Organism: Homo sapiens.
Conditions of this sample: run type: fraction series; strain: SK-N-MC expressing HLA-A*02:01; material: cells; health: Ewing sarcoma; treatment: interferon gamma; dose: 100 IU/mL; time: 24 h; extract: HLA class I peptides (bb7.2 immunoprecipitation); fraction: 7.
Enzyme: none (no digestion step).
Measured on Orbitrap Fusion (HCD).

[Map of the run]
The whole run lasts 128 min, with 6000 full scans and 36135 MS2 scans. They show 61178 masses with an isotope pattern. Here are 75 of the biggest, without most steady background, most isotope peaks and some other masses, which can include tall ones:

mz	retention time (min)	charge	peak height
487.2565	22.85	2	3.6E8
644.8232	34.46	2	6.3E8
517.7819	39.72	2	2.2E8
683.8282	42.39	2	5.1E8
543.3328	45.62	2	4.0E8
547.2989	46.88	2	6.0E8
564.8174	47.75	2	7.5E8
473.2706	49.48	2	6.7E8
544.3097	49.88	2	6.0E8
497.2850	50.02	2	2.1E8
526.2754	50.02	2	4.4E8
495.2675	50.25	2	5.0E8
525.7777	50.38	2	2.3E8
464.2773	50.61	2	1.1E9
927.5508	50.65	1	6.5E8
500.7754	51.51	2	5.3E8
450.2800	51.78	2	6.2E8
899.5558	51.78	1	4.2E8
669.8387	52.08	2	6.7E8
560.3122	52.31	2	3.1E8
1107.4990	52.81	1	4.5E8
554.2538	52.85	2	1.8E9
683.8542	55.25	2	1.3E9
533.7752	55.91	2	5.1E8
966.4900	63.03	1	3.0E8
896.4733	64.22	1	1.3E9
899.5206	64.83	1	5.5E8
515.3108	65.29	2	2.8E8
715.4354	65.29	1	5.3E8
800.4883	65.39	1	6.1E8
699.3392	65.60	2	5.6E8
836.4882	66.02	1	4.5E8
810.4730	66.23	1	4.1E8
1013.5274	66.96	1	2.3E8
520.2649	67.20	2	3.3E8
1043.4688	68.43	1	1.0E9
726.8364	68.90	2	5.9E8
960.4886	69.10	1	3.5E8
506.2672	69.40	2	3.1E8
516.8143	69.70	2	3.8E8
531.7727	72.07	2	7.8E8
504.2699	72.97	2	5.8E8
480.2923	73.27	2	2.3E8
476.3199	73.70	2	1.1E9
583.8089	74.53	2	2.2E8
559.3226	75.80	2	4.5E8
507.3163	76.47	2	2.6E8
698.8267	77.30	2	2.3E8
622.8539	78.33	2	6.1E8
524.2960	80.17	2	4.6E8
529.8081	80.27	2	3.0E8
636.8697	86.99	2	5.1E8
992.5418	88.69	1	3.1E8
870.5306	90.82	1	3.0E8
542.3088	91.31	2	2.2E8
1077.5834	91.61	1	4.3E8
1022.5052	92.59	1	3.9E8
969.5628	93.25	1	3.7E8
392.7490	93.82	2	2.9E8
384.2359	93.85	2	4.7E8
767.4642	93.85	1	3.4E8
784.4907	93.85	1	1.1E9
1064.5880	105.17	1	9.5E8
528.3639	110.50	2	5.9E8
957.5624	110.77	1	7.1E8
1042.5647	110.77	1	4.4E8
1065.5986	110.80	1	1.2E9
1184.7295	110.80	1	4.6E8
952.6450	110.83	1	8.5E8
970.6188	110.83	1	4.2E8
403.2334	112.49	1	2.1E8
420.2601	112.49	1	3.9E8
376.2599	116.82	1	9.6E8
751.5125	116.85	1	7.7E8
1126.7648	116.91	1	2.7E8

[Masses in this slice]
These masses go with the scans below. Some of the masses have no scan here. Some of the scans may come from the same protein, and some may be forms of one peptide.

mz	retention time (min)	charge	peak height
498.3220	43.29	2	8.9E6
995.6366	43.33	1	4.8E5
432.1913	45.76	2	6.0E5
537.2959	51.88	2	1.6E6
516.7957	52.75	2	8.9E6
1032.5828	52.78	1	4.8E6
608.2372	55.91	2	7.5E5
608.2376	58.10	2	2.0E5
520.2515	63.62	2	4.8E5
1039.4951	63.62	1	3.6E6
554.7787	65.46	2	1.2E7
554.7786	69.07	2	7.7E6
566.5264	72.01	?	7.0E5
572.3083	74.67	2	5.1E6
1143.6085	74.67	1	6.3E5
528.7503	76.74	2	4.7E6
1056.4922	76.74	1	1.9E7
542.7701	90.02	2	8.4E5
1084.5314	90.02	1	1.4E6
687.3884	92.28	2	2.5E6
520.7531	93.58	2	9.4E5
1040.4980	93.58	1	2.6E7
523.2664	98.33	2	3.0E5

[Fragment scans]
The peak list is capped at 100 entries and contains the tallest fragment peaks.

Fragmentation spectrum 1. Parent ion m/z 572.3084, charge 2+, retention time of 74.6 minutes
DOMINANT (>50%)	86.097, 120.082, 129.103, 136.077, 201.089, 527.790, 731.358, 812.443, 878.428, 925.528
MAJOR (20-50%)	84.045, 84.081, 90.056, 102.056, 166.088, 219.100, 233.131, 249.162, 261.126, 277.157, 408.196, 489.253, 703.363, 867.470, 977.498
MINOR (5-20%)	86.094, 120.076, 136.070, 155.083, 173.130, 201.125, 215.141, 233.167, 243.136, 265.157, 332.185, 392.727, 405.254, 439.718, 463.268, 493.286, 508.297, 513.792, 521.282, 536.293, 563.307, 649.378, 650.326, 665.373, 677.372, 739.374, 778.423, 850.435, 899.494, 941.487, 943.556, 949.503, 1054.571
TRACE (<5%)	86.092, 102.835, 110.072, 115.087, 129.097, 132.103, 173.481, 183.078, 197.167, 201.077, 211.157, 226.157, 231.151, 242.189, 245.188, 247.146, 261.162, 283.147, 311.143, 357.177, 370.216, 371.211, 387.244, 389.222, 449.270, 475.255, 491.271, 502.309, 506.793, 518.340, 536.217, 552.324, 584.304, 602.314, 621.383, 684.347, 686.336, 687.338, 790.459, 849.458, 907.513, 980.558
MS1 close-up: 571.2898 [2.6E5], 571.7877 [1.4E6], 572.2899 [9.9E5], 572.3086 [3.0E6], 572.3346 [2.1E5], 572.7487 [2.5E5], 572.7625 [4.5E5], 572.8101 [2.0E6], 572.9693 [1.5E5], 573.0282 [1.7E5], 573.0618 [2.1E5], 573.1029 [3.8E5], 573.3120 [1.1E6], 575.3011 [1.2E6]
Peptide: YLKPYFLEA (confidence 99%)
Peak assignments: {"84.05": "E-H2O immonium", "84.08": "K-NH3 immonium", "86.10": "L/I immonium", "90.06": "y1", "102.06": "E immonium", "120.08": "F immonium", "136.08": "Y immonium", "201.09": "y2-H2O", "215.14": "int LE-CO", "219.10": "y2", "226.16": "int KP", "233.13": "int PY-CO", "233.17": "int FL-CO", "242.19": "int LK", "243.14": "int LE", "249.16": "a2", "261.13": "int PY", "261.16": "int FL", "277.16": "b2", "283.15": "int YF-CO", "311.14": "int YF", "332.19": "y3", "387.24": "b3-H2O", "389.22": "int KPY", "405.25": "b3", "408.20": "int PYF", "463.27": "b7²⁺", "502.31": "b4", "521.28": "int PYFL", "527.79": "b8²⁺", "536.29": "int KPYF", "563.31": "prec-H2O²⁺", "650.33": "int PYFLE", "665.37": "b5", "739.37": "y6", "812.44": "b6", "849.46": "y7-H2O", "867.47": "y7", "907.51": "b7-H2O", "925.53": "b7", "980.56": "y8", "1054.57": "b8"}

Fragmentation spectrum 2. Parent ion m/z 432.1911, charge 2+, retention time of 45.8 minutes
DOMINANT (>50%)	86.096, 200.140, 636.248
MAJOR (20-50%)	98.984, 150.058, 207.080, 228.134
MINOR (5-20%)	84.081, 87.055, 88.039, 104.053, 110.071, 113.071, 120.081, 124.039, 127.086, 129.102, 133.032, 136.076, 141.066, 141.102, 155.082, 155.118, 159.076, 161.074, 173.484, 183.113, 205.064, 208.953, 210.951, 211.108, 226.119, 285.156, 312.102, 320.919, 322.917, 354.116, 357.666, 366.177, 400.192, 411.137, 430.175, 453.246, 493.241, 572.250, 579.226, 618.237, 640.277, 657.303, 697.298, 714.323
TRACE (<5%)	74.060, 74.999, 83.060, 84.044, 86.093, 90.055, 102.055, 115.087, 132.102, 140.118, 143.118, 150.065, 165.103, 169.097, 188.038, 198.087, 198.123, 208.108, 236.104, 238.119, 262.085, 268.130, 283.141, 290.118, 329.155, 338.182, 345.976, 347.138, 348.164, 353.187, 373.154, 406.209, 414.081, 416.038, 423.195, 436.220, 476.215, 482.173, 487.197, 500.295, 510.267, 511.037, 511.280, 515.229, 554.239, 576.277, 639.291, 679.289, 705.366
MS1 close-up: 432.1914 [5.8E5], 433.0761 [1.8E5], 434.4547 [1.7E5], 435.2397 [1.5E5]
Peptide: NIGPAGM[Oxidation]GM (confidence 99%)
Peak assignments: {"86.10": "L/I immonium", "87.06": "a1", "104.05": "M immonium", "127.09": "int GP-CO", "141.10": "int PA-CO", "150.06": "y1", "155.08": "int GP", "169.10": "int PA", "200.14": "a2", "205.06": "int GM[Oxidation]", "207.08": "y2", "211.11": "b2-NH3", "226.12": "int GPA", "228.13": "b2", "262.09": "int GM[Oxidation]G", "268.13": "b3-NH3", "283.14": "int GPAG", "285.16": "b3", "290.12": "y3-CH4SO", "347.14": "y4-CH4SO", "354.12": "y3", "373.15": "int PAGM[Oxidation]", "400.19": "prec-CH4SO²⁺", "411.14": "y4", "430.18": "int PAGM[Oxidation]G", "436.22": "b5-NH3", "453.25": "b5", "482.17": "y5", "493.24": "b6-NH3", "510.27": "b6", "515.23": "y6-CH4SO", "572.25": "y7-CH4SO", "579.23": "y6", "636.25": "y7", "639.29": "b7-H2O", "640.28": "b7-NH3", "657.30": "b7", "697.30": "b8-NH3", "714.32": "b8"}

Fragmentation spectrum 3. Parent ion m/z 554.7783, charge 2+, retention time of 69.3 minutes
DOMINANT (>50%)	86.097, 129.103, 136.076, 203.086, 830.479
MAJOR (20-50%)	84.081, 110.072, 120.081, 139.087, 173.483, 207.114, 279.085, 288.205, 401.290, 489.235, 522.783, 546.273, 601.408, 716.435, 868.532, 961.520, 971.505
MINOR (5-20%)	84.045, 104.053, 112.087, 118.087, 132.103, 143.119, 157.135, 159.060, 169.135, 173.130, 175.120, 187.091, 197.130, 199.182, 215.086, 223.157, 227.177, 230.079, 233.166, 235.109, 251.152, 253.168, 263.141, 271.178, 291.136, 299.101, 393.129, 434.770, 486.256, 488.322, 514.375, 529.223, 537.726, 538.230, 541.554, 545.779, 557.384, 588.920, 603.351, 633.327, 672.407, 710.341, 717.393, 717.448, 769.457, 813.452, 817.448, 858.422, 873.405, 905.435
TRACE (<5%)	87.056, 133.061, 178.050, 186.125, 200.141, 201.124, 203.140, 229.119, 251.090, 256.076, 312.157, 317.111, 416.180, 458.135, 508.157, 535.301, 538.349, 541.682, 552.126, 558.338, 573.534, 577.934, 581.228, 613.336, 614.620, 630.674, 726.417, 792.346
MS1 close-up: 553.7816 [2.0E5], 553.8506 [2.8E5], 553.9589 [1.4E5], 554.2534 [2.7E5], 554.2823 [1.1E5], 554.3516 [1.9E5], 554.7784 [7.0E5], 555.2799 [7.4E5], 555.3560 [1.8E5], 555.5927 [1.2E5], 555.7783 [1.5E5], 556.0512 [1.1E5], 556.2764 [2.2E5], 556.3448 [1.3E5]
Peptide: M[Oxidation]MNDSILRL (confidence 98%)
Peak assignments: {"86.10": "L/I immonium", "87.06": "N immonium", "104.05": "M immonium", "112.09": "R-NH3 immonium", "132.10": "y1", "215.09": "b2-CH4SO", "251.09": "a2", "271.18": "y2-NH3", "279.09": "b2", "288.21": "y2", "299.10": "int NDS-H2O", "317.11": "int NDS", "393.13": "b3", "401.29": "y3", "489.24": "b8²⁺", "508.16": "b4", "514.38": "y4", "522.78": "prec-CH4SO²⁺", "545.78": "prec-H2O²⁺", "546.27": "prec-NH3²⁺", "601.41": "y5", "716.44": "y6", "813.45": "y7-NH3", "830.48": "y7", "961.52": "y8"}

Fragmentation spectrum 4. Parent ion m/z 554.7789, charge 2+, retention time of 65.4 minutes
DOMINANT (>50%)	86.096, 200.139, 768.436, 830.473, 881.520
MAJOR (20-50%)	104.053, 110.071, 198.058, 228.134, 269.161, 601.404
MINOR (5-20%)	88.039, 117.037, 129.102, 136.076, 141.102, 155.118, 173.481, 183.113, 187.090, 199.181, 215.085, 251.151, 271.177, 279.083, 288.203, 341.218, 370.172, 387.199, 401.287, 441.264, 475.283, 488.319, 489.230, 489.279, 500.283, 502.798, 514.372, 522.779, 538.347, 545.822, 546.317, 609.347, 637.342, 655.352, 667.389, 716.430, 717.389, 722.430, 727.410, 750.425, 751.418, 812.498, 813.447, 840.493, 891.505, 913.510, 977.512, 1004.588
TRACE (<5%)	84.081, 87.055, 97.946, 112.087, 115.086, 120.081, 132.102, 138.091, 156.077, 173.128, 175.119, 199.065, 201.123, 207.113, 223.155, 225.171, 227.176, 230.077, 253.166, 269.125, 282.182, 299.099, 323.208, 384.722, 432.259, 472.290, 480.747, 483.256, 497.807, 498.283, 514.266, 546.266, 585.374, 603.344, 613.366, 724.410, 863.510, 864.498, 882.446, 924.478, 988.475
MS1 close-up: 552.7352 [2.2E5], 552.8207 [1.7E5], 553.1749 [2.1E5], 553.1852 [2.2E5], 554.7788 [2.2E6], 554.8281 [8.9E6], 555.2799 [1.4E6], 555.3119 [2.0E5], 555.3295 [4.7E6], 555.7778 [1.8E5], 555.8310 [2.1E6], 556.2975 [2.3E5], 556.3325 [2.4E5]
Same precursor as scan 3, but 4 min earlier. A modification may sit on another residue here, which would move the fragments between the two sites. Recurring here: scan 3's b8²⁺, y1, y2, y3, y4, y5, y6 and y7.
Peptide: MM[Oxidation]NDSILRL (confidence 80%); else M[Oxidation]MNDSILRL (confidence 15%)
Too few site-determining ions to place the modification firmly.
Peak assignments for the leading candidate: {"86.10": "L/I immonium", "87.06": "N immonium", "88.04": "D immonium", "104.05": "M immonium", "112.09": "R-NH3 immonium", "132.10": "y1", "215.09": "b2-CH4SO", "271.18": "y2-NH3", "279.08": "b2", "288.20": "y2", "401.29": "y3", "480.75": "y8-NH3²⁺", "489.23": "b8²⁺", "514.37": "y4", "522.78": "prec-CH4SO²⁺", "546.27": "prec-NH3²⁺", "601.40": "y5", "716.43": "y6", "813.45": "y7-NH3", "830.47": "y7", "913.51": "y8-CH4SO", "977.51": "y8"}

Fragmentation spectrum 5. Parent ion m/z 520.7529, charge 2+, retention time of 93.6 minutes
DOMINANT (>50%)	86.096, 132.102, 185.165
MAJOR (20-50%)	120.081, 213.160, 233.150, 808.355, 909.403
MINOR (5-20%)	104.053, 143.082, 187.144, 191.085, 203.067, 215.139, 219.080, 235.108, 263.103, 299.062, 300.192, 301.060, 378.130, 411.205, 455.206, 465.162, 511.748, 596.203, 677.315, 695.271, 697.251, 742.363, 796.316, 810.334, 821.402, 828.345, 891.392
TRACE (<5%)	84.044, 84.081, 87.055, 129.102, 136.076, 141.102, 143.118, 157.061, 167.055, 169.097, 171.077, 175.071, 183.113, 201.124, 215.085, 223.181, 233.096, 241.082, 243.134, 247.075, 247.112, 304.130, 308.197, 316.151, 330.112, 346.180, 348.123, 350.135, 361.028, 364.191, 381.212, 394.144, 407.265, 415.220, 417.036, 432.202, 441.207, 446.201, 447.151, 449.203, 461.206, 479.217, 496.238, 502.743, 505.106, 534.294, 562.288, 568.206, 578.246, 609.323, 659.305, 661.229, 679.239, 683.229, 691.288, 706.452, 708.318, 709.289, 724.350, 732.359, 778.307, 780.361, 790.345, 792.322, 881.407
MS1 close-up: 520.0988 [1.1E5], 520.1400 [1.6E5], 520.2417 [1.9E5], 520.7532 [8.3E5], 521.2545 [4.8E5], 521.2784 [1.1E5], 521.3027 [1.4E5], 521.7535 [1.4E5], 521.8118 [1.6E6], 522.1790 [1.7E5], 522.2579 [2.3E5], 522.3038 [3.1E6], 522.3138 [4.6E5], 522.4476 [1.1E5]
Peptide: VISDFDMTL (confidence 99%)
Peak assignments: {"86.10": "L/I immonium", "104.05": "M immonium", "120.08": "F immonium", "132.10": "y1", "175.07": "int SD-CO", "183.11": "int IS-H2O", "185.17": "a2", "201.12": "int IS", "203.07": "int SD", "213.16": "b2", "215.09": "int MT-H2O", "215.14": "y2-H2O", "219.08": "int DM-CO", "233.10": "int MT", "233.15": "y2", "235.11": "int DF-CO", "247.08": "int DM", "263.10": "int DF", "300.19": "b3", "316.15": "int ISD", "330.11": "int DMT-H2O", "346.18": "y3-H2O", "348.12": "int DMT", "350.14": "int SDF", "364.19": "y3", "378.13": "int DFD", "394.14": "int FDM", "415.22": "b4", "461.21": "y4-H2O", "465.16": "int SDFD", "479.22": "y4", "511.75": "prec-H2O²⁺", "534.29": "a5", "562.29": "b5", "659.31": "b6-H2O", "677.32": "b6", "780.36": "a7", "790.35": "b7-H2O", "808.36": "b7", "810.33": "y7-H2O", "828.35": "y7", "881.41": "a8", "891.39": "b8-H2O", "909.40": "b8"}

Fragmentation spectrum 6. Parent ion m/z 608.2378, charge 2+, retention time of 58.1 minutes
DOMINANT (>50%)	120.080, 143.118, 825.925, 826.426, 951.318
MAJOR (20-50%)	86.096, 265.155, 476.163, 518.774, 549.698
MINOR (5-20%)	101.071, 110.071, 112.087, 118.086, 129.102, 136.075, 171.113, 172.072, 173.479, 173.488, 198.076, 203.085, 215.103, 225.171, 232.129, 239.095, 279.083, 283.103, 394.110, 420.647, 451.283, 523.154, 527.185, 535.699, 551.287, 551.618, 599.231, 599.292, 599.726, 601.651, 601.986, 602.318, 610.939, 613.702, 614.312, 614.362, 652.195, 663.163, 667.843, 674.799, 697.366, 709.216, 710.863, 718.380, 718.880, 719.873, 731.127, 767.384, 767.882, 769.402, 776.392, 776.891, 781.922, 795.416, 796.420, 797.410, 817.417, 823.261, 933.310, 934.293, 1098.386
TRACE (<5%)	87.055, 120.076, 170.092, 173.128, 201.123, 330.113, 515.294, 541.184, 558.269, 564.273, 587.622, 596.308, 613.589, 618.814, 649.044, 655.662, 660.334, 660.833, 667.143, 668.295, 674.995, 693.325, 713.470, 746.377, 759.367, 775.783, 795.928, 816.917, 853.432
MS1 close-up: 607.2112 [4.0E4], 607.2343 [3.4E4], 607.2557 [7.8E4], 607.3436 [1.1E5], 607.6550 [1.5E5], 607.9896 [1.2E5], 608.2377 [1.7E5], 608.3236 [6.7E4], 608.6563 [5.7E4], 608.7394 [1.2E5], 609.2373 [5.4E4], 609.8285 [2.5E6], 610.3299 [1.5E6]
Peptide: M[Oxidation]MDEEGNQFV (confidence 55%); else MM[Oxidation]DEEGNQFV (confidence 45%)
Too few site-determining ions to place the modification firmly.
Peak assignments for the leading candidate: {"87.06": "N immonium", "101.07": "Q immonium", "118.09": "y1", "120.08": "F immonium", "265.16": "y2", "279.08": "b2", "330.11": "b3-CH4SO", "394.11": "b3", "523.15": "b4", "564.27": "y5", "599.23": "prec-H2O²⁺", "599.73": "prec-NH3²⁺", "652.20": "b5", "693.33": "y6", "709.22": "b6", "823.26": "b7", "933.31": "b8-H2O", "934.29": "b8-NH3", "951.32": "b8", "1098.39": "b9"}

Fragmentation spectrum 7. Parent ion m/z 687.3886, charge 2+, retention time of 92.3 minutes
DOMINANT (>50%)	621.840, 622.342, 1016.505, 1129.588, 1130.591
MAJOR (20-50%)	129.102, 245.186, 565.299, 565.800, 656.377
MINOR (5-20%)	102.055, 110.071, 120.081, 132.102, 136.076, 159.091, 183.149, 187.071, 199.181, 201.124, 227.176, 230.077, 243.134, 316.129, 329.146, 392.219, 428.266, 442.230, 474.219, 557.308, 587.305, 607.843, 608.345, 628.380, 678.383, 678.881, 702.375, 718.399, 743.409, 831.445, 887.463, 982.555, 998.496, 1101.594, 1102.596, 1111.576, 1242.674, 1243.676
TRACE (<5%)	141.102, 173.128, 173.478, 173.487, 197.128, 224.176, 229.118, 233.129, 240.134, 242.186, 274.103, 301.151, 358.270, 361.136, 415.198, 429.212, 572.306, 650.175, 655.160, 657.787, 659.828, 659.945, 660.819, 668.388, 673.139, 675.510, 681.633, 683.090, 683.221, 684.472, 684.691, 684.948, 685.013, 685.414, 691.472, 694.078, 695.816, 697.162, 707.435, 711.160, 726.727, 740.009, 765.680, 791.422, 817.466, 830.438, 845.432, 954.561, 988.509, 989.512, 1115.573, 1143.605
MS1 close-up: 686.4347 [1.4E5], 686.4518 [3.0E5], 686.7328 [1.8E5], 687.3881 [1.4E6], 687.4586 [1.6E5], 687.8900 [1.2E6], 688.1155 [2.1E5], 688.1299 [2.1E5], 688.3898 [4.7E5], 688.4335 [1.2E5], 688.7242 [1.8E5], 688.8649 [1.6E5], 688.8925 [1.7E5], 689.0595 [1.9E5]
Peptide: KLWEVSSGELLL (confidence 99%)
Peak assignments: {"102.06": "E immonium", "132.10": "y1", "159.09": "W immonium", "187.07": "int GE", "201.12": "int EV-CO", "224.18": "b2-H2O", "227.18": "y2-H2O", "229.12": "int EV", "242.19": "b2", "243.13": "int EL", "245.19": "y2", "274.10": "int SGE", "316.13": "int WE", "358.27": "y3", "361.14": "int SSGE", "415.20": "int WEV", "428.27": "b3", "429.21": "int LWE", "557.31": "b4", "565.30": "b10²⁺", "565.80": "b10²⁺+i", "621.84": "b11²⁺", "622.34": "b11²⁺+i", "628.38": "a5", "656.38": "b5", "678.38": "prec-H2O²⁺", "678.88": "prec-NH3²⁺", "718.40": "y7", "743.41": "b6", "817.47": "y8", "830.44": "b7", "887.46": "b8", "988.51": "a9", "989.51": "a9+i", "998.50": "b9-H2O", "1016.51": "b9", "1101.59": "a10", "1102.60": "a10+i", "1111.58": "b10-H2O", "1129.59": "b10", "1130.59": "b10+i", "1242.67": "b11", "1243.68": "b11+i"}

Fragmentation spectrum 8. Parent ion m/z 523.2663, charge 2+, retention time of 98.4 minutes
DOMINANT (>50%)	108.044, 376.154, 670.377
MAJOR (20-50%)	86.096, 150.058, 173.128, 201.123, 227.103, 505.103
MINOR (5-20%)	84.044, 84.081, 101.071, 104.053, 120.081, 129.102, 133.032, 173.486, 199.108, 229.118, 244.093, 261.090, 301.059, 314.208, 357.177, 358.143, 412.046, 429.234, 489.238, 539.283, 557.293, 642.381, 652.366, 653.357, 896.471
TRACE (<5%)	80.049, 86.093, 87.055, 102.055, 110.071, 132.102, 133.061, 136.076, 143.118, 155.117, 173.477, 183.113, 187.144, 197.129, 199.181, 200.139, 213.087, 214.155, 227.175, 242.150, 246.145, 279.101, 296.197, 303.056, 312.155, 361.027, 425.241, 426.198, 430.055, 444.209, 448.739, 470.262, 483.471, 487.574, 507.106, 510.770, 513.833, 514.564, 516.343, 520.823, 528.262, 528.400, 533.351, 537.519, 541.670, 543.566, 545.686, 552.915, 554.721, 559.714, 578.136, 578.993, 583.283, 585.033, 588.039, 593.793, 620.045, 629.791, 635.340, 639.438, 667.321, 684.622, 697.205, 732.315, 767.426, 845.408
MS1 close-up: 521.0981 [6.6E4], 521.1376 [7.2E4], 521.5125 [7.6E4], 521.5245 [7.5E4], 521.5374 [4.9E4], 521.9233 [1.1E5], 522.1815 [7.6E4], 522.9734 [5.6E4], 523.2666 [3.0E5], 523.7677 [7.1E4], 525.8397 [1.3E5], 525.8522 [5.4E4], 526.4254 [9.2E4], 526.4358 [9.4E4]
Peptide: SLLDQIPEM (confidence 99%)
Peak assignments: {"84.04": "E-H2O immonium", "86.10": "L/I immonium", "101.07": "Q immonium", "102.06": "E immonium", "104.05": "M immonium", "150.06": "y1", "173.13": "a2", "183.11": "b2-H2O", "199.11": "int PE-CO", "199.18": "int LL-CO", "201.12": "b2", "214.16": "int QI-CO", "227.10": "int PE", "227.18": "int LL", "229.12": "int LD", "242.15": "int QI", "244.09": "int DQ", "261.09": "y2-H2O", "279.10": "y2", "296.20": "b3-H2O", "314.21": "b3", "357.18": "int LDQ", "358.14": "y3-H2O", "376.15": "y3", "429.23": "b4", "470.26": "int LLDQ", "489.24": "y4", "539.28": "b5-H2O", "557.29": "b5", "642.38": "a6", "652.37": "b6-H2O", "653.36": "b6-NH3", "670.38": "b6", "767.43": "b7", "845.41": "y7", "896.47": "b8"}

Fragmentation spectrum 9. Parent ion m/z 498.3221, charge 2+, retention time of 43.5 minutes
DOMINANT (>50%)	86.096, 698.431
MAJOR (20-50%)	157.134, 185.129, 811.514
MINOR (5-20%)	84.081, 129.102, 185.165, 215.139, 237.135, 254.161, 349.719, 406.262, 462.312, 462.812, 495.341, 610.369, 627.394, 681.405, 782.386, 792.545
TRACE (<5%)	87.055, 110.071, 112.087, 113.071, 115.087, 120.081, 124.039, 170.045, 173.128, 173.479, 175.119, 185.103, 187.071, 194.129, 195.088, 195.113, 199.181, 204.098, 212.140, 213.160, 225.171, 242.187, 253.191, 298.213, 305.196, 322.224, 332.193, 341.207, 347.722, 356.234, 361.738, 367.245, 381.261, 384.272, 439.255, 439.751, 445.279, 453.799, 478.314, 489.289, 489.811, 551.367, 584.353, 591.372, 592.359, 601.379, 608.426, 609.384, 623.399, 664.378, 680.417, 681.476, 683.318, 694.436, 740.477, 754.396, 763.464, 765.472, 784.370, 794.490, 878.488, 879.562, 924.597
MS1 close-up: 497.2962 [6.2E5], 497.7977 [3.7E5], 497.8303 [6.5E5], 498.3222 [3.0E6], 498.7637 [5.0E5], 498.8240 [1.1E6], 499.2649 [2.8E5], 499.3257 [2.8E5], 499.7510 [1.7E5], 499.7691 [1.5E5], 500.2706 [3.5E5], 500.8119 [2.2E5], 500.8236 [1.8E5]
Peptide: ALIPRIKNA (confidence 99%)
Peak assignments: {"84.08": "K-NH3 immonium", "86.10": "L/I immonium", "87.06": "N immonium", "112.09": "R-NH3 immonium", "157.13": "a2", "185.13": "b2", "187.07": "y2-NH3", "204.10": "y2", "242.19": "int IK", "254.16": "int PR", "298.21": "b3", "332.19": "y3", "341.21": "y6-NH3²⁺", "349.72": "y6²⁺", "367.25": "int IPR", "406.26": "y7²⁺", "445.28": "y4", "453.80": "b8²⁺", "489.81": "prec-NH3²⁺", "495.34": "int PRIK", "551.37": "b5", "584.35": "y5-NH3", "601.38": "y5", "609.38": "int PRIKN", "681.41": "y6-NH3", "698.43": "y6", "792.55": "b7", "794.49": "y7-NH3", "811.51": "y7", "924.60": "y8"}

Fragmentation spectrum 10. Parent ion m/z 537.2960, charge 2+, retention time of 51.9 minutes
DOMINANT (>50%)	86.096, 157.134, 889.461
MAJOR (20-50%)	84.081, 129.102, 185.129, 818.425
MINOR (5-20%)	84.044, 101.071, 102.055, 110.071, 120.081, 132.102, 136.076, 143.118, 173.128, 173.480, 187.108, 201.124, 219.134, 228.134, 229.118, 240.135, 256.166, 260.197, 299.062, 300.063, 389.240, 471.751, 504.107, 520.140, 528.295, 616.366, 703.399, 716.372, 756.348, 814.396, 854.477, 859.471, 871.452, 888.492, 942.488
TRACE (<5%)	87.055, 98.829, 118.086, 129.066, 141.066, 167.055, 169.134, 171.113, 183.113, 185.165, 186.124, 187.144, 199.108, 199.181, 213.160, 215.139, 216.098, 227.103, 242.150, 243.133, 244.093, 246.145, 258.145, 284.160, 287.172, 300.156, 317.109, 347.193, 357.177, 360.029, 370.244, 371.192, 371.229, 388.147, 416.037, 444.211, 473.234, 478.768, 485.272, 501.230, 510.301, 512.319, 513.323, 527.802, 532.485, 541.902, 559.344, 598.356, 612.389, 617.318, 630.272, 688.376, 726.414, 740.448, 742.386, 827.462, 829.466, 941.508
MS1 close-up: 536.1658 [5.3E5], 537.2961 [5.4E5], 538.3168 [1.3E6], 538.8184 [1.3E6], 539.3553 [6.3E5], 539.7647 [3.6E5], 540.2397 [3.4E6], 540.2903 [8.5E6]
Peptide: ALADSGGIEKL (confidence 99%)
Peak assignments: {"84.04": "E-H2O immonium", "84.08": "K-NH3 immonium", "86.10": "L/I immonium", "102.06": "E immonium", "132.10": "y1", "143.12": "int GI-CO", "157.13": "a2", "171.11": "int GI", "185.13": "b2", "215.14": "int IE-CO", "228.13": "int GGI", "240.14": "int EK-H2O", "243.13": "int IE", "256.17": "b3", "258.15": "int EK", "260.20": "y2", "300.16": "int LAD", "317.11": "int DSGG", "357.18": "int GGIE", "371.19": "b4", "371.23": "y3-H2O", "389.24": "y3", "471.75": "b10²⁺", "528.30": "prec-H2O²⁺", "559.34": "y5", "598.36": "y6-H2O", "616.37": "y6", "703.40": "y7", "814.40": "b9", "818.43": "y8", "871.45": "y9-H2O", "889.46": "y9", "942.49": "b10"}

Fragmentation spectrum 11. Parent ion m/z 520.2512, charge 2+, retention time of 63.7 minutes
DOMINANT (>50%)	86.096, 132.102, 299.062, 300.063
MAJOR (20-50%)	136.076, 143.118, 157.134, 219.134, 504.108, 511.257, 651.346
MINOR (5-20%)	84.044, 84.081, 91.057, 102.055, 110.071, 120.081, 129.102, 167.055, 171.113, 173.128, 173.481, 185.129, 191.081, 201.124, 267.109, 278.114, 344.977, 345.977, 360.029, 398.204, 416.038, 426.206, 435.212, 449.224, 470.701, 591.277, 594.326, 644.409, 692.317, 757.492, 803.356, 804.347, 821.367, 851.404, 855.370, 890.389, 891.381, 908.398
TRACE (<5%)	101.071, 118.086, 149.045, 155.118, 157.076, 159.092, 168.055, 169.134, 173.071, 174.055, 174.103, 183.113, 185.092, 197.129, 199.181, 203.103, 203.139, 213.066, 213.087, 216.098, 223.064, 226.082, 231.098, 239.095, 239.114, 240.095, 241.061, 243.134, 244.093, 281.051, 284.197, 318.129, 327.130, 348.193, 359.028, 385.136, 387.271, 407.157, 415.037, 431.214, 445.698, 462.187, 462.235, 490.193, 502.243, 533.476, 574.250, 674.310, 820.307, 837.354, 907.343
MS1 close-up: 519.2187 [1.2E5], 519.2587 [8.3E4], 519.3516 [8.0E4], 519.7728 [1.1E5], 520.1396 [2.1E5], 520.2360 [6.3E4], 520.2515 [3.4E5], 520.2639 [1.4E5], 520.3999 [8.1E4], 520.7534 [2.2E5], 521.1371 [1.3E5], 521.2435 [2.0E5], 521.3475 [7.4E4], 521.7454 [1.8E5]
Peptide: ALYNETESL (confidence 99%)
Peak assignments: {"84.04": "E-H2O immonium", "86.10": "L/I immonium", "102.06": "E immonium", "132.10": "y1", "136.08": "Y immonium", "157.13": "a2", "185.13": "b2", "201.12": "y2-H2O", "219.13": "y2", "318.13": "int TES", "348.19": "b3", "407.16": "int YNE", "431.21": "y4-H2O", "449.22": "y4", "462.24": "b4", "574.25": "b5-NH3", "591.28": "b5", "674.31": "b6-H2O", "803.36": "b7-H2O", "804.35": "b7-NH3", "821.37": "b7", "855.37": "y7", "890.39": "b8-H2O", "891.38": "b8-NH3", "908.40": "b8"}

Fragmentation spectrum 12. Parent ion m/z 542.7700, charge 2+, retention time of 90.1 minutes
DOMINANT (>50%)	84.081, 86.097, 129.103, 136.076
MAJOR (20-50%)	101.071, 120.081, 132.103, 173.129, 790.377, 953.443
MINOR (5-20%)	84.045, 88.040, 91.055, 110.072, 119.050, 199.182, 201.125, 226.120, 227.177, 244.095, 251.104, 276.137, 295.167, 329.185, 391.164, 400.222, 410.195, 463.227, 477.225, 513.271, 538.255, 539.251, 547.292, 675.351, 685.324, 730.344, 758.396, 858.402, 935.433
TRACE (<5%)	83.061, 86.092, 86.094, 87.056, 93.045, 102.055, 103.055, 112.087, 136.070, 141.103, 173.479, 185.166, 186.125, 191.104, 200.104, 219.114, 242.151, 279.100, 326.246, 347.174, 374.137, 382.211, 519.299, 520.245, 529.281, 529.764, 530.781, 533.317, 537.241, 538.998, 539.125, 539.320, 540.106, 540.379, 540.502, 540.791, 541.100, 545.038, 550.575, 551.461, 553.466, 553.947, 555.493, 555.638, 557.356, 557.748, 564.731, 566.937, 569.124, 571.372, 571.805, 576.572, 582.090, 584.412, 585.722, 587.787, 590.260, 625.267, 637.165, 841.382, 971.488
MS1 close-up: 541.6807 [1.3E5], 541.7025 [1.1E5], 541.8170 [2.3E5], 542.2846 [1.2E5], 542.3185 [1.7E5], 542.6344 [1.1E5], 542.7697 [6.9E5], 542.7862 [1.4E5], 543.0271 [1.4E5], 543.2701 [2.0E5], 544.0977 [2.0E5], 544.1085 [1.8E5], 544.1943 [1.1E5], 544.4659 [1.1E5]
Peptide: SLQAFQDYI (confidence 99%)
Peak assignments: {"84.05": "Q-NH3 immonium", "86.10": "L/I immonium", "88.04": "D immonium", "101.07": "Q immonium", "120.08": "F immonium", "132.10": "y1", "136.08": "Y immonium", "173.13": "a2", "200.10": "int QA", "201.13": "b2", "219.11": "int AF", "242.15": "int LQ", "244.10": "int QD", "251.10": "int DY-CO", "276.14": "int FQ", "279.10": "int DY", "295.17": "y2", "329.19": "b3", "347.17": "int QAF", "382.21": "b4-H2O", "391.16": "int FQD", "400.22": "b4", "410.20": "y3", "519.30": "a5", "520.25": "y4-H2O", "529.28": "b5-H2O", "538.26": "y4", "547.29": "b5", "675.35": "b6", "685.32": "y5", "790.38": "b7", "935.43": "b8-H2O", "953.44": "b8"}

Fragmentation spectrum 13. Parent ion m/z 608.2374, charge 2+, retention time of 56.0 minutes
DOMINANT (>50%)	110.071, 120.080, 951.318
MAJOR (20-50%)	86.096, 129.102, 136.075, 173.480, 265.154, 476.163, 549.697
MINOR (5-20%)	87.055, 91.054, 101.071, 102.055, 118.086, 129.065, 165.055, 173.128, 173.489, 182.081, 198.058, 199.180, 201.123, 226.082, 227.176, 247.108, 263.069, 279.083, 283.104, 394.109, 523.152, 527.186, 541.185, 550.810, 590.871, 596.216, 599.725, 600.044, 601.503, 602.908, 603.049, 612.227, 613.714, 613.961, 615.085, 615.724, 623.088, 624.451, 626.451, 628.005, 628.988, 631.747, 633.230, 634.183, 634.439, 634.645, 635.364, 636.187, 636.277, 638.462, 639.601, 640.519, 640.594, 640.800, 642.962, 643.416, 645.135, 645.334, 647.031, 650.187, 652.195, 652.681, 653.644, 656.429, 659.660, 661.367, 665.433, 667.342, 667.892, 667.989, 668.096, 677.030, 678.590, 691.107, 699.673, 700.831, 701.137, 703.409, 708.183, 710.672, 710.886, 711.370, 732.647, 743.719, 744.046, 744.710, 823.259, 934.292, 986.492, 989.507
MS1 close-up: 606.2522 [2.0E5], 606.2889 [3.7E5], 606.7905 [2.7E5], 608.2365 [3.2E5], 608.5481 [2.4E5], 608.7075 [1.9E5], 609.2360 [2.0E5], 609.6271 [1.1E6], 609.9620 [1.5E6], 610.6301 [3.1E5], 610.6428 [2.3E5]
Peptide: M[Oxidation]MDEEGNQFV (confidence 55%); else MM[Oxidation]DEEGNQFV (confidence 45%)
Too few site-determining ions to place the modification firmly.
Peak assignments for the leading candidate: {"87.06": "N immonium", "101.07": "Q immonium", "102.06": "E immonium", "118.09": "y1", "120.08": "F immonium", "265.15": "y2", "279.08": "b2", "394.11": "b3", "523.15": "b4", "599.73": "prec-NH3²⁺", "634.18": "b5-H2O", "652.20": "b5", "823.26": "b7", "934.29": "b8-NH3", "951.32": "b8"}

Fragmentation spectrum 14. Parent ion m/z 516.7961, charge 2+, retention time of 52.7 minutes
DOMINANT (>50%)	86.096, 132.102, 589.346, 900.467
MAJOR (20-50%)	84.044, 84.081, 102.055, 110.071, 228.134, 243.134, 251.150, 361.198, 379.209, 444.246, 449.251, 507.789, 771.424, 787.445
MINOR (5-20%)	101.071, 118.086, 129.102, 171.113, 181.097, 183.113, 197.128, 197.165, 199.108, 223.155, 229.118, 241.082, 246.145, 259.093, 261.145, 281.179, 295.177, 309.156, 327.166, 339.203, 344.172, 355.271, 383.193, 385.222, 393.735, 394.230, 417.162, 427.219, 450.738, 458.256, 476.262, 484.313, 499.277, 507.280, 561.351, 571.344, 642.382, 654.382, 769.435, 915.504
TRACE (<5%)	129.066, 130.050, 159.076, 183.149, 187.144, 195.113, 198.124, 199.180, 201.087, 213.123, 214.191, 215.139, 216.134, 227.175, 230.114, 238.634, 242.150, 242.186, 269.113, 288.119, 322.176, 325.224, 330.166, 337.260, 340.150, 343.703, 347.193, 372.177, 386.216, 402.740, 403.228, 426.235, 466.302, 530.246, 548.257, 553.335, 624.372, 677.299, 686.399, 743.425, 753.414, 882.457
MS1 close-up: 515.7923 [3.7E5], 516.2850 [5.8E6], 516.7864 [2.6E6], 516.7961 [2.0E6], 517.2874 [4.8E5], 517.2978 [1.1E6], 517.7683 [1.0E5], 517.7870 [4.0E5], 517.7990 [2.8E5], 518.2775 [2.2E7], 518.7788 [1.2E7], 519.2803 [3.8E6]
Peptide: HLQPLPTQV (confidence 99%)
Peak assignments: {"84.04": "Q-NH3 immonium", "86.10": "L/I immonium", "101.07": "Q immonium", "110.07": "H immonium", "118.09": "y1", "171.11": "int PT-CO", "181.10": "int PT-H2O", "199.11": "int PT", "223.16": "a2", "228.13": "y2-H2O", "229.12": "y2-NH3", "230.11": "int TQ", "238.63": "b4²⁺", "242.15": "int LQ", "246.15": "y2", "251.15": "b2", "295.18": "b5²⁺", "309.16": "int PTQ-H2O", "327.17": "int PTQ", "330.17": "y3-NH3", "339.20": "int LQP", "343.70": "b6²⁺", "347.19": "y3", "361.20": "b3-H2O", "379.21": "b3", "385.22": "b7-H2O²⁺", "394.23": "b7²⁺", "426.24": "y4-H2O", "427.22": "y4-NH3", "444.25": "y4", "449.25": "b8-H2O²⁺", "458.26": "b8²⁺", "476.26": "b4", "507.79": "prec-H2O²⁺", "561.35": "a5", "589.35": "b5", "654.38": "y6", "686.40": "b6", "769.44": "b7-H2O", "787.45": "b7", "915.50": "b8"}
Likely interfering peptide: KLIESAEEL, charge 2, m/z 516.29; its peaks: y1 132.10, b2 242.19, y2 261.15, b3 355.27, b4 484.31, y5 548.26, b5 571.34, b6 642.38, y6 677.30, b7 771.42, b8 900.47

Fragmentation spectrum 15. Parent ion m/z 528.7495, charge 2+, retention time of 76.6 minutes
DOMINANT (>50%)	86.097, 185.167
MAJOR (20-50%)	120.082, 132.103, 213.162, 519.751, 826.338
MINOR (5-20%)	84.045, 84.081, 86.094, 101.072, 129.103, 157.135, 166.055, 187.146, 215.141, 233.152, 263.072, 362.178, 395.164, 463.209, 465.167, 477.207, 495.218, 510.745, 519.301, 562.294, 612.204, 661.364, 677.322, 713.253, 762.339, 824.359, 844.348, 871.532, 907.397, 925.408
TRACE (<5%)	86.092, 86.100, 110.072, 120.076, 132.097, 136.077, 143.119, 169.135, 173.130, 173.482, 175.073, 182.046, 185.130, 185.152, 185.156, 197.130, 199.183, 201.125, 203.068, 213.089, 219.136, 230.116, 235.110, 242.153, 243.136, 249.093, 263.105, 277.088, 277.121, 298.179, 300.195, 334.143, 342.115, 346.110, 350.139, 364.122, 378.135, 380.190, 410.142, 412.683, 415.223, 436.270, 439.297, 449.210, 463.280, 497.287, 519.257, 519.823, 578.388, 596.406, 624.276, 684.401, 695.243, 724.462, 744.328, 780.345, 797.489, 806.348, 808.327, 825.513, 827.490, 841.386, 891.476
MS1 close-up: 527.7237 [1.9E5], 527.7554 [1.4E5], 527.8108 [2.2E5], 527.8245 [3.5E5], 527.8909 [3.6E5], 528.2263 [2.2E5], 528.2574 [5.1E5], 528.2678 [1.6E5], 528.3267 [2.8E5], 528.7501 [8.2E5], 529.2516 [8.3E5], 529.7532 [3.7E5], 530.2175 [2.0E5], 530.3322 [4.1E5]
Relative to scan 5, the neutral mass is about 15.99 Da heavier. Shared peaks include scan 5's b2, b3, b4, b5, b6, y1 and y2. Moved by the same mass: that scan's b7 to 824.36, b8 to 925.41, y3 to 380.19, y4 to 495.22, y7 to 844.35.
Peptide: VISDFDM[Oxidation]TL (confidence 99%)
Peak assignments: {"86.10": "L/I immonium", "120.08": "F immonium", "132.10": "y1", "173.13": "int IS-CO", "175.07": "int SD-CO", "185.17": "a2", "201.13": "int IS", "203.07": "int SD", "213.16": "b2", "215.14": "y2-H2O", "233.15": "y2", "235.11": "int DF-CO", "249.09": "int M[Oxidation]T", "263.07": "int DM[Oxidation]", "263.11": "int DF", "300.20": "b3", "346.11": "int DM[Oxidation]T-H2O", "350.14": "int SDF", "362.18": "y3-H2O", "364.12": "int DM[Oxidation]T", "378.14": "int DFD", "380.19": "y3", "410.14": "int FDM[Oxidation]", "415.22": "b4", "465.17": "int SDFD", "477.21": "y4-H2O", "495.22": "y4", "519.75": "prec-H2O²⁺", "562.29": "b5", "624.28": "y5-H2O", "677.32": "b6", "780.35": "y7-CH4SO", "806.35": "b7-H2O", "824.36": "b7", "826.34": "y7-H2O", "844.35": "y7", "907.40": "b8-H2O", "925.41": "b8"}

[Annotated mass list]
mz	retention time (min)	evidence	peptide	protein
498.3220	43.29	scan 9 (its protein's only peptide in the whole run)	ALIPRIKNA	SCYL2 (rests on one peptide)
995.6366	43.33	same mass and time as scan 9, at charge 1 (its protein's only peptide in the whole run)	ALIPRIKNA	SCYL2 (rests on one peptide)
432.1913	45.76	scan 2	NIGPAGM[Oxidation]GM	HNRNPM
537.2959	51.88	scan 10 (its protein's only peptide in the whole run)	ALADSGGIEKL	PKP4 (rests on one peptide)
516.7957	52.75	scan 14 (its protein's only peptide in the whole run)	HLQPLPTQV	ELF4 (rests on one peptide)
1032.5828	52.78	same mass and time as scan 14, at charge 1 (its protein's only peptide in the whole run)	HLQPLPTQV	ELF4 (rests on one peptide)
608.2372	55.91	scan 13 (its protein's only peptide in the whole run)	M[Oxidation]MDEEGNQFV (site uncertain)	PAF1 (rests on one peptide)
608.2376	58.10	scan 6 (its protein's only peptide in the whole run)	M[Oxidation]MDEEGNQFV (site uncertain)	PAF1 (rests on one peptide)
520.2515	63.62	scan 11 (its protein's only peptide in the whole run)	ALYNETESL	DGKH (rests on one peptide)
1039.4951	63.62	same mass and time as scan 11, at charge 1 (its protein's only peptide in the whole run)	ALYNETESL	DGKH (rests on one peptide)
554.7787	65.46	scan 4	MM[Oxidation]NDSILRL (site uncertain)	RIGI
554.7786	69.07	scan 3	M[Oxidation]MNDSILRL	RIGI
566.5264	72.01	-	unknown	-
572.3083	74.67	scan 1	YLKPYFLEA	VCP
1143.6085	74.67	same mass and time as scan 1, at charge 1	YLKPYFLEA	VCP
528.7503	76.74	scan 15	VISDFDM[Oxidation]TL	NT5C3B
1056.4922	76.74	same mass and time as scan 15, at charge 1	VISDFDM[Oxidation]TL	NT5C3B
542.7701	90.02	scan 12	SLQAFQDYI	RIGI
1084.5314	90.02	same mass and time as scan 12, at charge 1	SLQAFQDYI	RIGI
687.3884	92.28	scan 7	KLWEVSSGELLL	WDR18
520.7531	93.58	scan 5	VISDFDMTL	NT5C3B
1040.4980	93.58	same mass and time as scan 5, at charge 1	VISDFDMTL	NT5C3B
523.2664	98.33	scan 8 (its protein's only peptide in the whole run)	SLLDQIPEM	SEC24C (rests on one peptide)

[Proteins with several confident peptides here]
- Scans 3, 4 and 12: 2 peptides of Antiviral innate immune response receptor RIG-I (RIGI, O95786). These scans cover residues 8-16 and 760-768 of its 925 residues.